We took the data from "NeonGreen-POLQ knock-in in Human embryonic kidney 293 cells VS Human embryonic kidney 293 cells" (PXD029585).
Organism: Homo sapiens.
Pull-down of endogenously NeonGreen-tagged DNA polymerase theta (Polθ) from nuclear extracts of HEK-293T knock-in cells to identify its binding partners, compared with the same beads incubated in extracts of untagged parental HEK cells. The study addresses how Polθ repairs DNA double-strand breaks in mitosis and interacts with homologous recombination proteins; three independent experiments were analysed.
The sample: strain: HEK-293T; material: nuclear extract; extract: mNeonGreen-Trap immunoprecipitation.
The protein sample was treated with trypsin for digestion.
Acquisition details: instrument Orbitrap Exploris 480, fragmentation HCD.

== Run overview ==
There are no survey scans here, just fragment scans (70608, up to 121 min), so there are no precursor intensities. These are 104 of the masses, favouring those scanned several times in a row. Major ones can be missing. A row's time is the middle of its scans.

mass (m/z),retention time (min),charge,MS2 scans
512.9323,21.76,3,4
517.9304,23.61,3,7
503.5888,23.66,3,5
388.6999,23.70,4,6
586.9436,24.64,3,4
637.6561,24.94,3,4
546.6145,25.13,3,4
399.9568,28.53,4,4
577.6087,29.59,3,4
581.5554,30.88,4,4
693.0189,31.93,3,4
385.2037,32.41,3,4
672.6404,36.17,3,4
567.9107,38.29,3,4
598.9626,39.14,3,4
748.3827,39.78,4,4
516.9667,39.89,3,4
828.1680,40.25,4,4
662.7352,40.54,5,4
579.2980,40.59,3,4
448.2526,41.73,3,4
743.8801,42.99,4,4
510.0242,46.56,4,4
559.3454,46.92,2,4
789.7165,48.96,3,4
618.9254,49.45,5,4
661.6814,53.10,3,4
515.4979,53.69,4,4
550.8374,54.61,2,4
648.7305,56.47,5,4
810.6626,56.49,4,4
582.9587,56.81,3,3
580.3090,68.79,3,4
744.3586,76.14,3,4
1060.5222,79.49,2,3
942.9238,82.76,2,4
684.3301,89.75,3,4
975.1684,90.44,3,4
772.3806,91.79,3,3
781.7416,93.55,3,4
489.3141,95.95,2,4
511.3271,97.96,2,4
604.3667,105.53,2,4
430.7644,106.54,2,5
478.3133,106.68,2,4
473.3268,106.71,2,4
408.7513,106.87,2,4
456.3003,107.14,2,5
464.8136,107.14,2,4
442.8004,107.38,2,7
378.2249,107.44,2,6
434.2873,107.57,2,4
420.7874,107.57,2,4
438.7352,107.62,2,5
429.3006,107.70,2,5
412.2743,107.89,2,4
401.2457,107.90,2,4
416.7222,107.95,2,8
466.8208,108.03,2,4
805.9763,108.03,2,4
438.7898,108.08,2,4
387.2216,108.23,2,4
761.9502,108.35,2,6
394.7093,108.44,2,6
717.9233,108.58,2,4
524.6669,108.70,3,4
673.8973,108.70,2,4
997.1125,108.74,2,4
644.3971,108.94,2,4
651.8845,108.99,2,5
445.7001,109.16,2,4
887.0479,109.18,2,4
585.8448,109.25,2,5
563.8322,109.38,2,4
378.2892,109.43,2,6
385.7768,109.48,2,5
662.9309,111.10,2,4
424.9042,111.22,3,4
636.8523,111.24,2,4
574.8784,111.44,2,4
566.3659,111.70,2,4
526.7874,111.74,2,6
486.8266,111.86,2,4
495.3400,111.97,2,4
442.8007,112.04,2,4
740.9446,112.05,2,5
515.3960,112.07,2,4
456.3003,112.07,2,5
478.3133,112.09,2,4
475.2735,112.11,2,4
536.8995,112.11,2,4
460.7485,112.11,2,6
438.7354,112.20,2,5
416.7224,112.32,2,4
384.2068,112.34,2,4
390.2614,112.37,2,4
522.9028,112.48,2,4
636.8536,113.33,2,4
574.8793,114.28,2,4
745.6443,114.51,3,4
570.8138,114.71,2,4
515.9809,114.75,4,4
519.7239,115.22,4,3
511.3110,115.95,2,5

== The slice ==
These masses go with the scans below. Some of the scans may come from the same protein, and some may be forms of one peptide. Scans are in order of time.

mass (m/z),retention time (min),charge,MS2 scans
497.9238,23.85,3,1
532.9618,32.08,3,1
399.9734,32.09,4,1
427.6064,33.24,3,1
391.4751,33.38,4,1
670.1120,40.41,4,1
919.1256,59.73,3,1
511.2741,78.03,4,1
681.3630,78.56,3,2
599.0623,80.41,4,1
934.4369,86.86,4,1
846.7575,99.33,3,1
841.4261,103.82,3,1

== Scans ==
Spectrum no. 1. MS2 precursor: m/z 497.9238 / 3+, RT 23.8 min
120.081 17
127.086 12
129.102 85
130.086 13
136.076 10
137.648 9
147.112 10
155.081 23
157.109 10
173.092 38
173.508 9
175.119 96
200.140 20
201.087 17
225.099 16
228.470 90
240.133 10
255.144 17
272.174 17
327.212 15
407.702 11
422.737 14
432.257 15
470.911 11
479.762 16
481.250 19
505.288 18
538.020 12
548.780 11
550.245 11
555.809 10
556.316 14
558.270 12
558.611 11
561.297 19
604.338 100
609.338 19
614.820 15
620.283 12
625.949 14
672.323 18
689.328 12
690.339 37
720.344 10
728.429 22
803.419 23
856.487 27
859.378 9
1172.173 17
Candidates:
#1 RGLM[Oxidation]SQLEEKER (0.99)
Protein: Kinesin-like protein KIFC1 (KIFC1, Q9BW19)
Ions assigned:
120.081 17 none
127.086 12 none
129.102 85 none
130.086 13 none
136.076 10 none
137.648 9 none
147.112 10 none
155.081 23 none
157.109 10 y1-H2O+
173.092 38 none
173.508 9 none
175.119 96 y1+
200.140 20 none
201.087 17 none
225.099 16 none
228.470 90 none
240.133 10 none
255.144 17 none
272.174 17 none
327.212 15 b3+
407.702 11 none
422.737 14 none
432.257 15 y3+
470.911 11 none
479.762 16 none
481.250 19 none
505.288 18 none
538.020 12 none
548.780 11 none
550.245 11 none
555.809 10 none
556.316 14 none
558.270 12 none
558.611 11 none
561.297 19 y4+
604.338 100 none
609.338 19 none
614.820 15 none
620.283 12 none
625.949 14 none
672.323 18 b6-NH3+
689.328 12 b6+
690.339 37 y5+
720.344 10 none
728.429 22 none
803.419 23 y6+
856.487 27 none
859.378 9 none
1172.173 17 none

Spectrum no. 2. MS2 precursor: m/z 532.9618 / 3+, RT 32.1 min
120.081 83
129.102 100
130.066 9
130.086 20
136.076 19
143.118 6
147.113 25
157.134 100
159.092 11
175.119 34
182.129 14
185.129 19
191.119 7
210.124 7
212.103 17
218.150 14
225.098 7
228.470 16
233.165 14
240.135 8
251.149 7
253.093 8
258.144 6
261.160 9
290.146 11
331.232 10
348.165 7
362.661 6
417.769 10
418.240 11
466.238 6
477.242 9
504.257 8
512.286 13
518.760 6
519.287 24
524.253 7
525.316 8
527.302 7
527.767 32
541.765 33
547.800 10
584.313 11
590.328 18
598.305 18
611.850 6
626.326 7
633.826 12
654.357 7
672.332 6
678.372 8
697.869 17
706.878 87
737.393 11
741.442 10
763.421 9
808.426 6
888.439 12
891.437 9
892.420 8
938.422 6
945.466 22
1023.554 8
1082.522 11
Candidates:
#1 ALGTERTTLEGHLAK (0.99)
Protein: Kinesin-like protein KIFC1 (KIFC1, Q9BW19)
Ions assigned:
120.081 83 none
129.102 100 y1-H2O+
130.066 9 none
130.086 20 y1-NH3+
136.076 19 none
143.118 6 none
147.113 25 y1+
157.134 100 a2+
159.092 11 none
175.119 34 none
182.129 14 none
185.129 19 b2+
191.119 7 none
210.124 7 none
212.103 17 none
218.150 14 y2+
225.098 7 none
228.470 16 none
233.165 14 none
240.135 8 none
251.149 7 none
253.093 8 none
258.144 6 none
261.160 9 none
290.146 11 none
331.232 10 y3+
348.165 7 none
362.661 6 none
417.769 10 none
418.240 11 none
466.238 6 none
477.242 9 none
504.257 8 none
512.286 13 none
518.760 6 none
519.287 24 none
524.253 7 none
525.316 8 y5+
527.302 7 none
527.767 32 none
541.765 33 none
547.800 10 none
584.313 11 none
590.328 18 none
598.305 18 none
611.850 6 none
626.326 7 none
633.826 12 b12++
654.357 7 y6+
672.332 6 none
678.372 8 y12++
697.869 17 y13-H2O++
706.878 87 y13++
737.393 11 none
741.442 10 none
763.421 9 y14++
808.426 6 none
888.439 12 none
891.437 9 none
892.420 8 none
938.422 6 none
945.466 22 none
1023.554 8 none
1082.522 11 none

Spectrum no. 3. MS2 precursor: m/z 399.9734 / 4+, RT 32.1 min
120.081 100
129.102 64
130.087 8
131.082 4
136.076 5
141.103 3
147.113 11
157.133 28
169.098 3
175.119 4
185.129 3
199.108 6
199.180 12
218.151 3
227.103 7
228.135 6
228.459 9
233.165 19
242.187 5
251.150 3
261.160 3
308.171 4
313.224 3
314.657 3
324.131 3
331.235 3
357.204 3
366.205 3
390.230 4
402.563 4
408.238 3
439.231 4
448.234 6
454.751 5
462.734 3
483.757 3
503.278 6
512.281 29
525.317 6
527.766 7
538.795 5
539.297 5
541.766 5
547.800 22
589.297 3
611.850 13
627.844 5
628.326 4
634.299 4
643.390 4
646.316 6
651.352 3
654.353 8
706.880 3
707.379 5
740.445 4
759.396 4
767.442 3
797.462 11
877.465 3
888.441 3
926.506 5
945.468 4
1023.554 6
The same neutral mass as scan 2, at another charge and at about the same time. Recurring here: that scan's b2+, y1+, y2+, y3+, y5+, y6+ and y13++.
Candidates:
#1 ALGTERTTLEGHLAK (0.99)
Protein: Kinesin-like protein KIFC1 (KIFC1, Q9BW19)
Ions assigned:
120.081 100 none
129.102 64 y1-H2O+
130.087 8 y1-NH3+
131.082 4 none
136.076 5 none
141.103 3 none
147.113 11 y1+
157.133 28 a2+
169.098 3 none
175.119 4 none
185.129 3 b2+
199.108 6 none
199.180 12 none
218.151 3 y2+
227.103 7 none
228.135 6 none
228.459 9 none
233.165 19 none
242.187 5 none
251.150 3 none
261.160 3 none
308.171 4 none
313.224 3 y3-H2O+
314.657 3 none
324.131 3 none
331.235 3 y3+
357.204 3 none
366.205 3 none
390.230 4 none
402.563 4 none
408.238 3 none
439.231 4 none
448.234 6 none
454.751 5 none
462.734 3 none
483.757 3 none
503.278 6 none
512.281 29 none
525.317 6 y5+
527.766 7 none
538.795 5 none
539.297 5 none
541.766 5 none
547.800 22 none
589.297 3 none
611.850 13 none
627.844 5 y11++
628.326 4 none
634.299 4 none
643.390 4 none
646.316 6 none
651.352 3 none
654.353 8 y6+
706.880 3 y13++
707.379 5 y13++ isotope
740.445 4 none
759.396 4 none
767.442 3 y7+
797.462 11 none
877.465 3 none
888.441 3 none
926.506 5 b9-NH3+
945.468 4 none
1023.554 6 none

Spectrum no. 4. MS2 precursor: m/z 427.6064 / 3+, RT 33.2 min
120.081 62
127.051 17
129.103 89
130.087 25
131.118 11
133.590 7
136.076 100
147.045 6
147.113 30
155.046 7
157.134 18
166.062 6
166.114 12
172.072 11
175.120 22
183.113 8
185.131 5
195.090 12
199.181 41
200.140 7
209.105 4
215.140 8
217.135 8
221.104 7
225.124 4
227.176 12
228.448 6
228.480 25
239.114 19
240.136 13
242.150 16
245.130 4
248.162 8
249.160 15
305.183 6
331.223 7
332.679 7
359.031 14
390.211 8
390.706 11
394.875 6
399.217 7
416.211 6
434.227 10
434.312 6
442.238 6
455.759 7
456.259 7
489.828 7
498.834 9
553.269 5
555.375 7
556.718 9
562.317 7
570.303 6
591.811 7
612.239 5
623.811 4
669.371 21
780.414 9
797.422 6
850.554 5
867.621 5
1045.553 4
Candidates:
#1 GNIELKRPLIK (0.90)
Protein: Kinesin-like protein KIFC1 (KIFC1, Q9BW19)
Ions assigned:
120.081 62 none
127.051 17 none
129.103 89 y1-H2O+
130.087 25 y1-NH3+
131.118 11 none
133.590 7 none
136.076 100 none
147.045 6 none
147.113 30 y1+
155.046 7 b2-NH3+
157.134 18 none
166.062 6 none
166.114 12 none
172.072 11 b2+
175.120 22 none
183.113 8 none
185.131 5 none
195.090 12 none
199.181 41 none
200.140 7 none
209.105 4 none
215.140 8 none
217.135 8 none
221.104 7 none
225.124 4 none
227.176 12 none
228.448 6 none
228.480 25 none
239.114 19 none
240.136 13 none
242.150 16 none
245.130 4 none
248.162 8 none
249.160 15 none
305.183 6 none
331.223 7 none
332.679 7 none
359.031 14 none
390.211 8 none
390.706 11 none
394.875 6 none
399.217 7 none
416.211 6 none
434.227 10 none
434.312 6 y7++
442.238 6 none
455.759 7 none
456.259 7 none
489.828 7 y8-H2O++
498.834 9 y8++
553.269 5 none
555.375 7 y9++
556.718 9 none
562.317 7 none
570.303 6 none
591.811 7 none
612.239 5 none
623.811 4 none
669.371 21 none
780.414 9 none
797.422 6 none
850.554 5 none
867.621 5 y7+
1045.553 4 none

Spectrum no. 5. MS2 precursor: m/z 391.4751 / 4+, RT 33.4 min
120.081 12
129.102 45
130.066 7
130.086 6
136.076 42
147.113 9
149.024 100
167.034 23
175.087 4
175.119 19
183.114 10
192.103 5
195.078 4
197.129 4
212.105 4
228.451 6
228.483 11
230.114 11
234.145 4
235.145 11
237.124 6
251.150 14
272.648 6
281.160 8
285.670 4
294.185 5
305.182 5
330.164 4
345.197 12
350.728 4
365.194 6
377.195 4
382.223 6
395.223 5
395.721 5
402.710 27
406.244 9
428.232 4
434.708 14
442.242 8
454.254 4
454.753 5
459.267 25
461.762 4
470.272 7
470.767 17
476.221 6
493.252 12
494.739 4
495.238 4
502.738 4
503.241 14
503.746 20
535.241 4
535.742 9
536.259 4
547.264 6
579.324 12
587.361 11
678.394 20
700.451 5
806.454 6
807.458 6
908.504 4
Candidates:
#1 LHNQLQELKGNIR (0.99)
Protein: Kinesin-like protein KIFC1 (KIFC1, Q9BW19)
Ions assigned:
120.081 12 none
129.102 45 none
130.066 7 none
130.086 6 none
136.076 42 none
147.113 9 none
149.024 100 none
167.034 23 none
175.087 4 none
175.119 19 y1+
183.114 10 none
192.103 5 none
195.078 4 none
197.129 4 none
212.105 4 none
228.451 6 none
228.483 11 none
230.114 11 none
234.145 4 none
235.145 11 none
237.124 6 none
251.150 14 b2+
272.648 6 none
281.160 8 none
285.670 4 y5-NH3++
294.185 5 y5++
305.182 5 none
330.164 4 none
345.197 12 none
350.728 4 y6++
365.194 6 b3+
377.195 4 none
382.223 6 none
395.223 5 none
395.721 5 none
402.710 27 none
406.244 9 y7-H2O++
428.232 4 none
434.708 14 none
442.242 8 y4-NH3+
454.254 4 none
454.753 5 none
459.267 25 y4+
461.762 4 none
470.272 7 y8-H2O++
470.767 17 y8-NH3++
476.221 6 b4-NH3+
493.252 12 b4+
494.739 4 none
495.238 4 none
502.738 4 none
503.241 14 none
503.746 20 none
535.241 4 none
535.742 9 none
536.259 4 none
547.264 6 none
579.324 12 none
587.361 11 y5+
678.394 20 none
700.451 5 y6+
806.454 6 none
807.458 6 none
908.504 4 none

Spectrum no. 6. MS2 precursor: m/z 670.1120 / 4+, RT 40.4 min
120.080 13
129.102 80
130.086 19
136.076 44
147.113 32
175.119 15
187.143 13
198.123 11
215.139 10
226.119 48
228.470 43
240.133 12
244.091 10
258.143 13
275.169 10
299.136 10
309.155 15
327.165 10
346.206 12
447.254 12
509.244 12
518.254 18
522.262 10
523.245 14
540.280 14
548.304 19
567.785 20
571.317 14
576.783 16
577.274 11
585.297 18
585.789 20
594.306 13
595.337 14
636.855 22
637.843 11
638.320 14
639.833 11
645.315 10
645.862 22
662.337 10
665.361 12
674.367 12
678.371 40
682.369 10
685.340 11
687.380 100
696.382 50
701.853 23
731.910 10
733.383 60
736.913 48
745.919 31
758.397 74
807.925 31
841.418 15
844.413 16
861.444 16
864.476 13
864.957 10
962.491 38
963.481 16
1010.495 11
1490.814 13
Candidates:
#1 ITTSHPRVPSLTTVPQTQGQTTAQK (0.99)
Protein: Kinesin-like protein KIFC1 (KIFC1, Q9BW19)
Ions assigned:
120.080 13 none
129.102 80 y1-H2O+
130.086 19 y1-NH3+
136.076 44 none
147.113 32 y1+
175.119 15 none
187.143 13 a2+
198.123 11 internal PQ-CO
215.139 10 b2+
226.119 48 internal PQ
228.470 43 none
240.133 12 none
244.091 10 none
258.143 13 y2-NH3+
275.169 10 y2+
299.136 10 none
309.155 15 internal PQT-H2O
327.165 10 internal PQT
346.206 12 y3+
447.254 12 y4+
509.244 12 none
518.254 18 none
522.262 10 b5-H2O+
523.245 14 none
540.280 14 b5+
548.304 19 y5+
567.785 20 none
571.317 14 none
576.783 16 none
577.274 11 none
585.297 18 y11-H2O++
585.789 20 y11-NH3++
594.306 13 y11++
595.337 14 b11++
636.855 22 b12-H2O++
637.843 11 none
638.320 14 none
639.833 11 none
645.315 10 none
645.862 22 b12++
662.337 10 none
665.361 12 none
674.367 12 none
678.371 40 none
682.369 10 none
685.340 11 none
687.380 100 b13-H2O++
696.382 50 b13++
701.853 23 none
731.910 10 none
733.383 60 y7+
736.913 48 b14-H2O++
745.919 31 b14++
758.397 74 none
807.925 31 none
841.418 15 none
844.413 16 y8-NH3+
861.444 16 y8+
864.476 13 none
864.957 10 none
962.491 38 y9+
963.481 16 none
1010.495 11 none
1490.814 13 b14+

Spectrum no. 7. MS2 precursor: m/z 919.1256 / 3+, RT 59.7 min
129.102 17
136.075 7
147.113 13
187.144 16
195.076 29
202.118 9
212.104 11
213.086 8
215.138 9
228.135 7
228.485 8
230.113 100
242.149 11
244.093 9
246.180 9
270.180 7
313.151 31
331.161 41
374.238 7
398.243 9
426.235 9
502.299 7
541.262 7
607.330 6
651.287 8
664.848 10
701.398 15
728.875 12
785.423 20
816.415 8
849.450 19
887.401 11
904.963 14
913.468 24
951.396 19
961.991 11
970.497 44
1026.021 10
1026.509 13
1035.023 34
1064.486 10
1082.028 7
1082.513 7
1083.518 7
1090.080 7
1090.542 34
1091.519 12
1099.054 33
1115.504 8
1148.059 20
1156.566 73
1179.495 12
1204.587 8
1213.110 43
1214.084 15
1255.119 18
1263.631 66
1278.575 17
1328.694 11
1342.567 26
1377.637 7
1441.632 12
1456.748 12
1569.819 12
Candidates:
#1 TQTLDQENQQLQDQLRDAQQQVK (0.99)
Protein: Kinesin-like protein KIFC1 (KIFC1, Q9BW19)
Ions assigned:
129.102 17 y1-H2O+
136.075 7 none
147.113 13 y1+
187.144 16 internal TL-CO
195.076 29 none
202.118 9 a2+
212.104 11 b2-H2O+
213.086 8 b2-NH3+
215.138 9 internal TL
228.135 7 internal QV
228.485 8 none
230.113 100 b2+
242.149 11 internal QL
244.093 9 internal DQ
246.180 9 y2+
270.180 7 none
313.151 31 b3-H2O+
331.161 41 b3+
374.238 7 y3+
398.243 9 none
426.235 9 b4-H2O+
502.299 7 y4+
541.262 7 b5-H2O+
607.330 6 y10++
651.287 8 none
664.848 10 y11++
701.398 15 y6+
728.875 12 y12++
785.423 20 y13++
816.415 8 y7+
849.450 19 y14++
887.401 11 none
904.963 14 y15-NH3++
913.468 24 y15++
951.396 19 none
961.991 11 y16-NH3++
970.497 44 y16++
1026.021 10 y17-H2O++
1026.509 13 y17-NH3++
1035.023 34 y17++
1064.486 10 none
1082.028 7 none
1082.513 7 none
1083.518 7 none
1090.080 7 none
1090.542 34 y18-NH3++
1091.519 12 none
1099.054 33 y18++
1115.504 8 none
1148.059 20 y19-NH3++
1156.566 73 y19++
1179.495 12 none
1204.587 8 y20-NH3++
1213.110 43 y20++
1214.084 15 none
1255.119 18 y21-NH3++
1263.631 66 y21++
1278.575 17 none
1328.694 11 y11+
1342.567 26 none
1377.637 7 none
1441.632 12 none
1456.748 12 y12+
1569.819 12 y13+
Probable second peptide in the scan: GVIQVYDLGQDGQGM[Oxidation]SR, charge 2, m/z 919.94; its peaks: b3+ 270.180, b4+ 398.243, y6+ 651.287, y9+ 951.396, y12+ 1342.567, y13+ 1441.632

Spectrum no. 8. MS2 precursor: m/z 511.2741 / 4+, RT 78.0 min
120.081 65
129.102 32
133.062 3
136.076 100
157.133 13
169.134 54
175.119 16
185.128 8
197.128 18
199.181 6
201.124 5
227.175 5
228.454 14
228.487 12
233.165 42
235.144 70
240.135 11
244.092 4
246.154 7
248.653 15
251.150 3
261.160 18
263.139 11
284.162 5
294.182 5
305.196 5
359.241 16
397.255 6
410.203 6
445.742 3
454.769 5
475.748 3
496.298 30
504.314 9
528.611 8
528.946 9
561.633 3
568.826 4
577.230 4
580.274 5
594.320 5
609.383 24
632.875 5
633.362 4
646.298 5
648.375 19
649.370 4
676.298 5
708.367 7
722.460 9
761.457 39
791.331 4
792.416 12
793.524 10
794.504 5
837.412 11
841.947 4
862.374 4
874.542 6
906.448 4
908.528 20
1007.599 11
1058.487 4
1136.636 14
Candidates:
#1 YVPVSCEKEVDALLHLAR (0.99)
Protein: Kinesin-like protein KIFC1 (KIFC1, Q9BW19)
Ions assigned:
120.081 65 none
129.102 32 none
133.062 3 none
136.076 100 immonium Y
157.133 13 internal AL-CO
169.134 54 internal VP-CO
175.119 16 y1+
185.128 8 internal AL
197.128 18 internal VP
199.181 6 internal LL-CO
201.124 5 none
227.175 5 internal LL
228.454 14 none
228.487 12 none
233.165 42 none
235.144 70 a2+
240.135 11 none
244.092 4 none
246.154 7 y2+
248.653 15 y4++
251.150 3 internal LH
261.160 18 none
263.139 11 b2+
284.162 5 internal PVS
294.182 5 none
305.196 5 y5++
359.241 16 y3+
397.255 6 y7++
410.203 6 none
445.742 3 y16++++
454.769 5 y8++
475.748 3 none
496.298 30 y4+
504.314 9 none
528.611 8 y14+++
528.946 9 y14+++ isotope
561.633 3 y15+++
568.826 4 y10++
577.230 4 none
580.274 5 none
594.320 5 none
609.383 24 y5+
632.875 5 y11++
633.362 4 none
646.298 5 none
648.375 19 none
649.370 4 none
676.298 5 none
708.367 7 none
722.460 9 y6+
761.457 39 none
791.331 4 none
792.416 12 y14++
793.524 10 none
794.504 5 none
837.412 11 none
841.947 4 y15++
862.374 4 none
874.542 6 none
906.448 4 b8+
908.528 20 y8+
1007.599 11 y9+
1058.487 4 none
1136.636 14 y10+

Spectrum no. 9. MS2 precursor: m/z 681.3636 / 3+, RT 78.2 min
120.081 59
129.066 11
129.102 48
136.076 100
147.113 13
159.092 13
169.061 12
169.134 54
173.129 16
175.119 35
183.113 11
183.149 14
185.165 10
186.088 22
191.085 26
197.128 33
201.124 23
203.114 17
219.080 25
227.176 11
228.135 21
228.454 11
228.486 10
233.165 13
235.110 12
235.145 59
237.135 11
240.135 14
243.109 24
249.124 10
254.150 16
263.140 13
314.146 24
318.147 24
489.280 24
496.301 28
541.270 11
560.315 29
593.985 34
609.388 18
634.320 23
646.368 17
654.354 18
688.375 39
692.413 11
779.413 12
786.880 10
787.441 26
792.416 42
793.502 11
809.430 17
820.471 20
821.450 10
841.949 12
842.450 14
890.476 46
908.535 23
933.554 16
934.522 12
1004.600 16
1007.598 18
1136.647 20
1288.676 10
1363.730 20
Same neutral mass as scan 8, in a different charge state and at about the same time. The peaks in common include scan 8's y1+, y4+, y5+, y8+, y9+, y10+, y14++ and y15++.
Candidates:
#1 YVPVSCEKEVDALLHLAR (0.99)
Protein: Kinesin-like protein KIFC1 (KIFC1, Q9BW19)
Ions assigned:
120.081 59 none
129.066 11 none
129.102 48 none
136.076 100 immonium Y
147.113 13 none
159.092 13 none
169.061 12 none
169.134 54 none
173.129 16 none
175.119 35 y1+
183.113 11 none
183.149 14 none
185.165 10 none
186.088 22 none
191.085 26 none
197.128 33 none
201.124 23 none
203.114 17 none
219.080 25 none
227.176 11 none
228.135 21 none
228.454 11 none
228.486 10 none
233.165 13 none
235.110 12 none
235.145 59 a2+
237.135 11 none
240.135 14 none
243.109 24 none
249.124 10 none
254.150 16 none
263.140 13 b2+
314.146 24 none
318.147 24 none
489.280 24 none
496.301 28 y4+
541.270 11 none
560.315 29 y10-NH3++
593.985 34 y16+++
609.388 18 y5+
634.320 23 none
646.368 17 none
654.354 18 none
688.375 39 none
692.413 11 none
779.413 12 none
786.880 10 none
787.441 26 none
792.416 42 y14++
793.502 11 y7+
809.430 17 none
820.471 20 none
821.450 10 none
841.949 12 y15++
842.450 14 y15++ isotope
890.476 46 y16++
908.535 23 y8+
933.554 16 none
934.522 12 none
1004.600 16 none
1007.598 18 y9+
1136.647 20 y10+
1288.676 10 none
1363.730 20 none

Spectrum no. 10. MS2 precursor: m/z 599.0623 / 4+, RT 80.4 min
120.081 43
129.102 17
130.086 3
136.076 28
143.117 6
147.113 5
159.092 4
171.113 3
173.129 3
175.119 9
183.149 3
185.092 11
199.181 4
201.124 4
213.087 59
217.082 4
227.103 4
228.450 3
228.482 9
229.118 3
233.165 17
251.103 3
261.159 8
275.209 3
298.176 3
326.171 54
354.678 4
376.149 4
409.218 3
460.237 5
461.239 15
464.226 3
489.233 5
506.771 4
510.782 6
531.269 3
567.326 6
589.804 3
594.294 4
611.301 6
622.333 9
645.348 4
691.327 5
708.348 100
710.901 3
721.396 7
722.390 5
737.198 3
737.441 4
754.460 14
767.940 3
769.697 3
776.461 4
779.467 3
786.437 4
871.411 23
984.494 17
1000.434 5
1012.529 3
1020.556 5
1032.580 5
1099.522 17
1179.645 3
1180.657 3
Candidates:
#1 YDNLHLEDLFIGNKVNVFSR (0.90)
Protein: Nucleoside diphosphate kinase homolog 7 (NME7, Q9Y5B8)
Ions assigned:
120.081 43 immonium F
129.102 17 none
130.086 3 none
136.076 28 immonium Y
143.117 6 none
147.113 5 none
159.092 4 none
171.113 3 none
173.129 3 none
175.119 9 y1+
183.149 3 none
185.092 11 none
199.181 4 none
201.124 4 none
213.087 59 none
217.082 4 none
227.103 4 none
228.450 3 none
228.482 9 none
229.118 3 none
233.165 17 none
251.103 3 a2+
261.159 8 none
275.209 3 none
298.176 3 none
326.171 54 none
354.678 4 none
376.149 4 none
409.218 3 y3+
460.237 5 none
461.239 15 none
464.226 3 none
489.233 5 none
506.771 4 none
510.782 6 y9++
531.269 3 none
567.326 6 y10++
589.804 3 none
594.294 4 none
611.301 6 none
622.333 9 y5+
645.348 4 none
691.327 5 none
708.348 100 none
710.901 3 none
721.396 7 y6+
722.390 5 none
737.198 3 none
737.441 4 none
754.460 14 none
767.940 3 none
769.697 3 none
776.461 4 none
779.467 3 none
786.437 4 none
871.411 23 none
984.494 17 b17-NH3++
1000.434 5 b8+
1012.529 3 none
1020.556 5 y9+
1032.580 5 none
1099.522 17 none
1179.645 3 none
1180.657 3 none

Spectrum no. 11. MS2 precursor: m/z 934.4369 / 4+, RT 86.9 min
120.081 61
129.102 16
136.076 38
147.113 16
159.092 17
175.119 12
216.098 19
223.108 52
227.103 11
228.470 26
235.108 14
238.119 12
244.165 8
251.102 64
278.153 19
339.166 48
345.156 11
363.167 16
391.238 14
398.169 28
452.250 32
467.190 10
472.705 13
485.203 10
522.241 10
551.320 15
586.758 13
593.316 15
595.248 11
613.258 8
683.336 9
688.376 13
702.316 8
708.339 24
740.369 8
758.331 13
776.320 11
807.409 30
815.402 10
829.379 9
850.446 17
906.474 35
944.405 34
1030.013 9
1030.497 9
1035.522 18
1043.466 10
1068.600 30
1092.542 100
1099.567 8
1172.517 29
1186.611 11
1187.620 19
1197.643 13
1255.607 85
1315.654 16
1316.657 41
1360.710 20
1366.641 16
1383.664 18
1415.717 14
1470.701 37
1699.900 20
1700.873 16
Candidates: unidentified
Part of the spectrum fits: SYFSQYGEVVDCVIMK, charge 2, m/z 934.43; its peaks: y1+ 147.113, b2+ 251.102, y2+ 278.153, y3+ 391.238, b3+ 398.169, b4+ 485.203, y5+ 593.316, b5+ 613.258, y6+ 708.339, b6+ 776.320, y7+ 807.409, y8+ 906.474, y9+ 1035.522, y10+ 1092.542, y11+ 1255.607, y12+ 1383.664, y13+ 1470.701

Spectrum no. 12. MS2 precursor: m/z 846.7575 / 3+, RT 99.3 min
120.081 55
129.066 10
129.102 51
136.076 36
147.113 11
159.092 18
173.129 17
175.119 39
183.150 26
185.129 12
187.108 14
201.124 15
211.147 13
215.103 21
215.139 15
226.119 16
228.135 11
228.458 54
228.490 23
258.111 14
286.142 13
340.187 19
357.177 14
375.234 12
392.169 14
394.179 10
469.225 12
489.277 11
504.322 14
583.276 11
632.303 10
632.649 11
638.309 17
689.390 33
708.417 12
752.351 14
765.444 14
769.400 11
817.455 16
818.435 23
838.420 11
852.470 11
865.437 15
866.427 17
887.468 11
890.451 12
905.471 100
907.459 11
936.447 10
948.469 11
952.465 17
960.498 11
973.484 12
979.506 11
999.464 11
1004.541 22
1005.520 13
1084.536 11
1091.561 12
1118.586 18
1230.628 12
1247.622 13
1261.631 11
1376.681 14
Candidates:
#1 MLM[Oxidation]FVNISPLEENVSESLNSLR (0.55)
#2 M[Oxidation]LMFVNISPLEENVSESLNSLR (0.45)
Protein: Kinesin-like protein KIFC1 (KIFC1, Q9BW19)
Ions assigned (best match):
120.081 55 immonium F
129.066 10 none
129.102 51 none
136.076 36 none
147.113 11 none
159.092 18 none
173.129 17 none
175.119 39 y1+
183.150 26 none
185.129 12 none
187.108 14 none
201.124 15 none
211.147 13 none
215.103 21 none
215.139 15 none
226.119 16 none
228.135 11 none
228.458 54 none
228.490 23 none
258.111 14 none
286.142 13 none
340.187 19 internal PLE
357.177 14 none
375.234 12 y3+
392.169 14 b3+
394.179 10 internal M[Oxidation]FV
469.225 12 none
489.277 11 y4+
504.322 14 none
583.276 11 internal PLEEN
632.303 10 none
632.649 11 none
638.309 17 b5+
689.390 33 y6+
708.417 12 none
752.351 14 b6+
765.444 14 none
769.400 11 none
817.455 16 none
818.435 23 y7+
838.420 11 none
852.470 11 none
865.437 15 b7+
866.427 17 none
887.468 11 y8-H2O+
890.451 12 none
905.471 100 y8+
907.459 11 none
936.447 10 none
948.469 11 none
952.465 17 b8+
960.498 11 none
973.484 12 none
979.506 11 none
999.464 11 none
1004.541 22 y9+
1005.520 13 none
1084.536 11 none
1091.561 12 none
1118.586 18 y10+
1230.628 12 none
1247.622 13 y11+
1261.631 11 none
1376.681 14 y12+

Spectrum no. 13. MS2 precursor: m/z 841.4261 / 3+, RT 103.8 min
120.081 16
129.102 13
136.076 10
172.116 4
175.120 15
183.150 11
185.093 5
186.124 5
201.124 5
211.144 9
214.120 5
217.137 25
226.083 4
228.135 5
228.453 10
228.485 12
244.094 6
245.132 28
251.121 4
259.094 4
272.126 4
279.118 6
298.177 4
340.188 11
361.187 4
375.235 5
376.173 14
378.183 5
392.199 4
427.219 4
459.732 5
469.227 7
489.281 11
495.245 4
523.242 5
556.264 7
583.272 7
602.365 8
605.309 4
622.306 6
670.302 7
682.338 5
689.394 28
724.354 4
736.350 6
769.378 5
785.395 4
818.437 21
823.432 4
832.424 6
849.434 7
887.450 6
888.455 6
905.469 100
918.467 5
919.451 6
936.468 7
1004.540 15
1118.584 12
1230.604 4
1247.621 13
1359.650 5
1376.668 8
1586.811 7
Candidates:
#1 MLMFVNISPLEENVSESLNSLR (0.99)
Protein: Kinesin-like protein KIFC1 (KIFC1, Q9BW19)
Ions assigned:
120.081 16 immonium F
129.102 13 none
136.076 10 none
172.116 4 none
175.120 15 y1+
183.150 11 internal PL-CO
185.093 5 internal SP
186.124 5 internal VN-CO
201.124 5 internal IS
211.144 9 internal PL
214.120 5 internal VN
217.137 25 a2+
226.083 4 internal EN-H2O
228.135 5 internal NI
228.453 10 none
228.485 12 none
244.094 6 internal EN
245.132 28 b2+
251.121 4 internal MF-CO
259.094 4 internal EE
272.126 4 none
279.118 6 internal MF
298.177 4 internal ISP
340.188 11 internal PLE
361.187 4 internal FVN
375.235 5 y3+
376.173 14 b3+
378.183 5 internal MFV
392.199 4 internal LMF
427.219 4 internal SPLE
459.732 5 none
469.227 7 internal PLEE
489.281 11 y4+
495.245 4 a4+
523.242 5 b4+
556.264 7 none
583.272 7 internal PLEEN
602.365 8 y5+
605.309 4 none
622.306 6 b5+
670.302 7 none
682.338 5 internal PLEENV
689.394 28 y6+
724.354 4 none
736.350 6 b6+
769.378 5 none
785.395 4 y14-NH3++
818.437 21 y7+
823.432 4 none
832.424 6 none
849.434 7 b7+
887.450 6 y8-H2O+
888.455 6 y8-NH3+
905.469 100 y8+
918.467 5 b8-H2O+
919.451 6 b8-NH3+
936.468 7 b8+
1004.540 15 y9+
1118.584 12 y10+
1230.604 4 y11-NH3+
1247.621 13 y11+
1359.650 5 y12-NH3+
1376.668 8 y12+
1586.811 7 y14+

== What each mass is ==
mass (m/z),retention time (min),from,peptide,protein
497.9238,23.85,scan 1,RGLM[Oxidation]SQLEEKER,KIFC1
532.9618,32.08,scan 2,ALGTERTTLEGHLAK,KIFC1
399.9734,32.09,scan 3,ALGTERTTLEGHLAK,KIFC1
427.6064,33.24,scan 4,GNIELKRPLIK,KIFC1
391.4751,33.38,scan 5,LHNQLQELKGNIR,KIFC1
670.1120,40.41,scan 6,ITTSHPRVPSLTTVPQTQGQTTAQK,KIFC1
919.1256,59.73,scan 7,TQTLDQENQQLQDQLRDAQQQVK,KIFC1
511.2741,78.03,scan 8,YVPVSCEKEVDALLHLAR,KIFC1
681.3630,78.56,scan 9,YVPVSCEKEVDALLHLAR,KIFC1
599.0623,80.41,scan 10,YDNLHLEDLFIGNKVNVFSR,NME7
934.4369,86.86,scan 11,unlabelled,-
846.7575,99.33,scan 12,MLM[Oxidation]FVNISPLEENVSESLNSLR (site uncertain),KIFC1
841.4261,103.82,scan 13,MLMFVNISPLEENVSESLNSLR,KIFC1

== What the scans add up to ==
- Scans 1, 2, 3, 4, 5, 6, 7, 8, 9, 12 and 13: 8 peptides of Kinesin-like protein KIFC1 (KIFC1, Q9BW19). These scans cover residues 13-23, 62-86, 157-194, 242-253, 300-312, 504-521 and 634-655 of its 673 residues.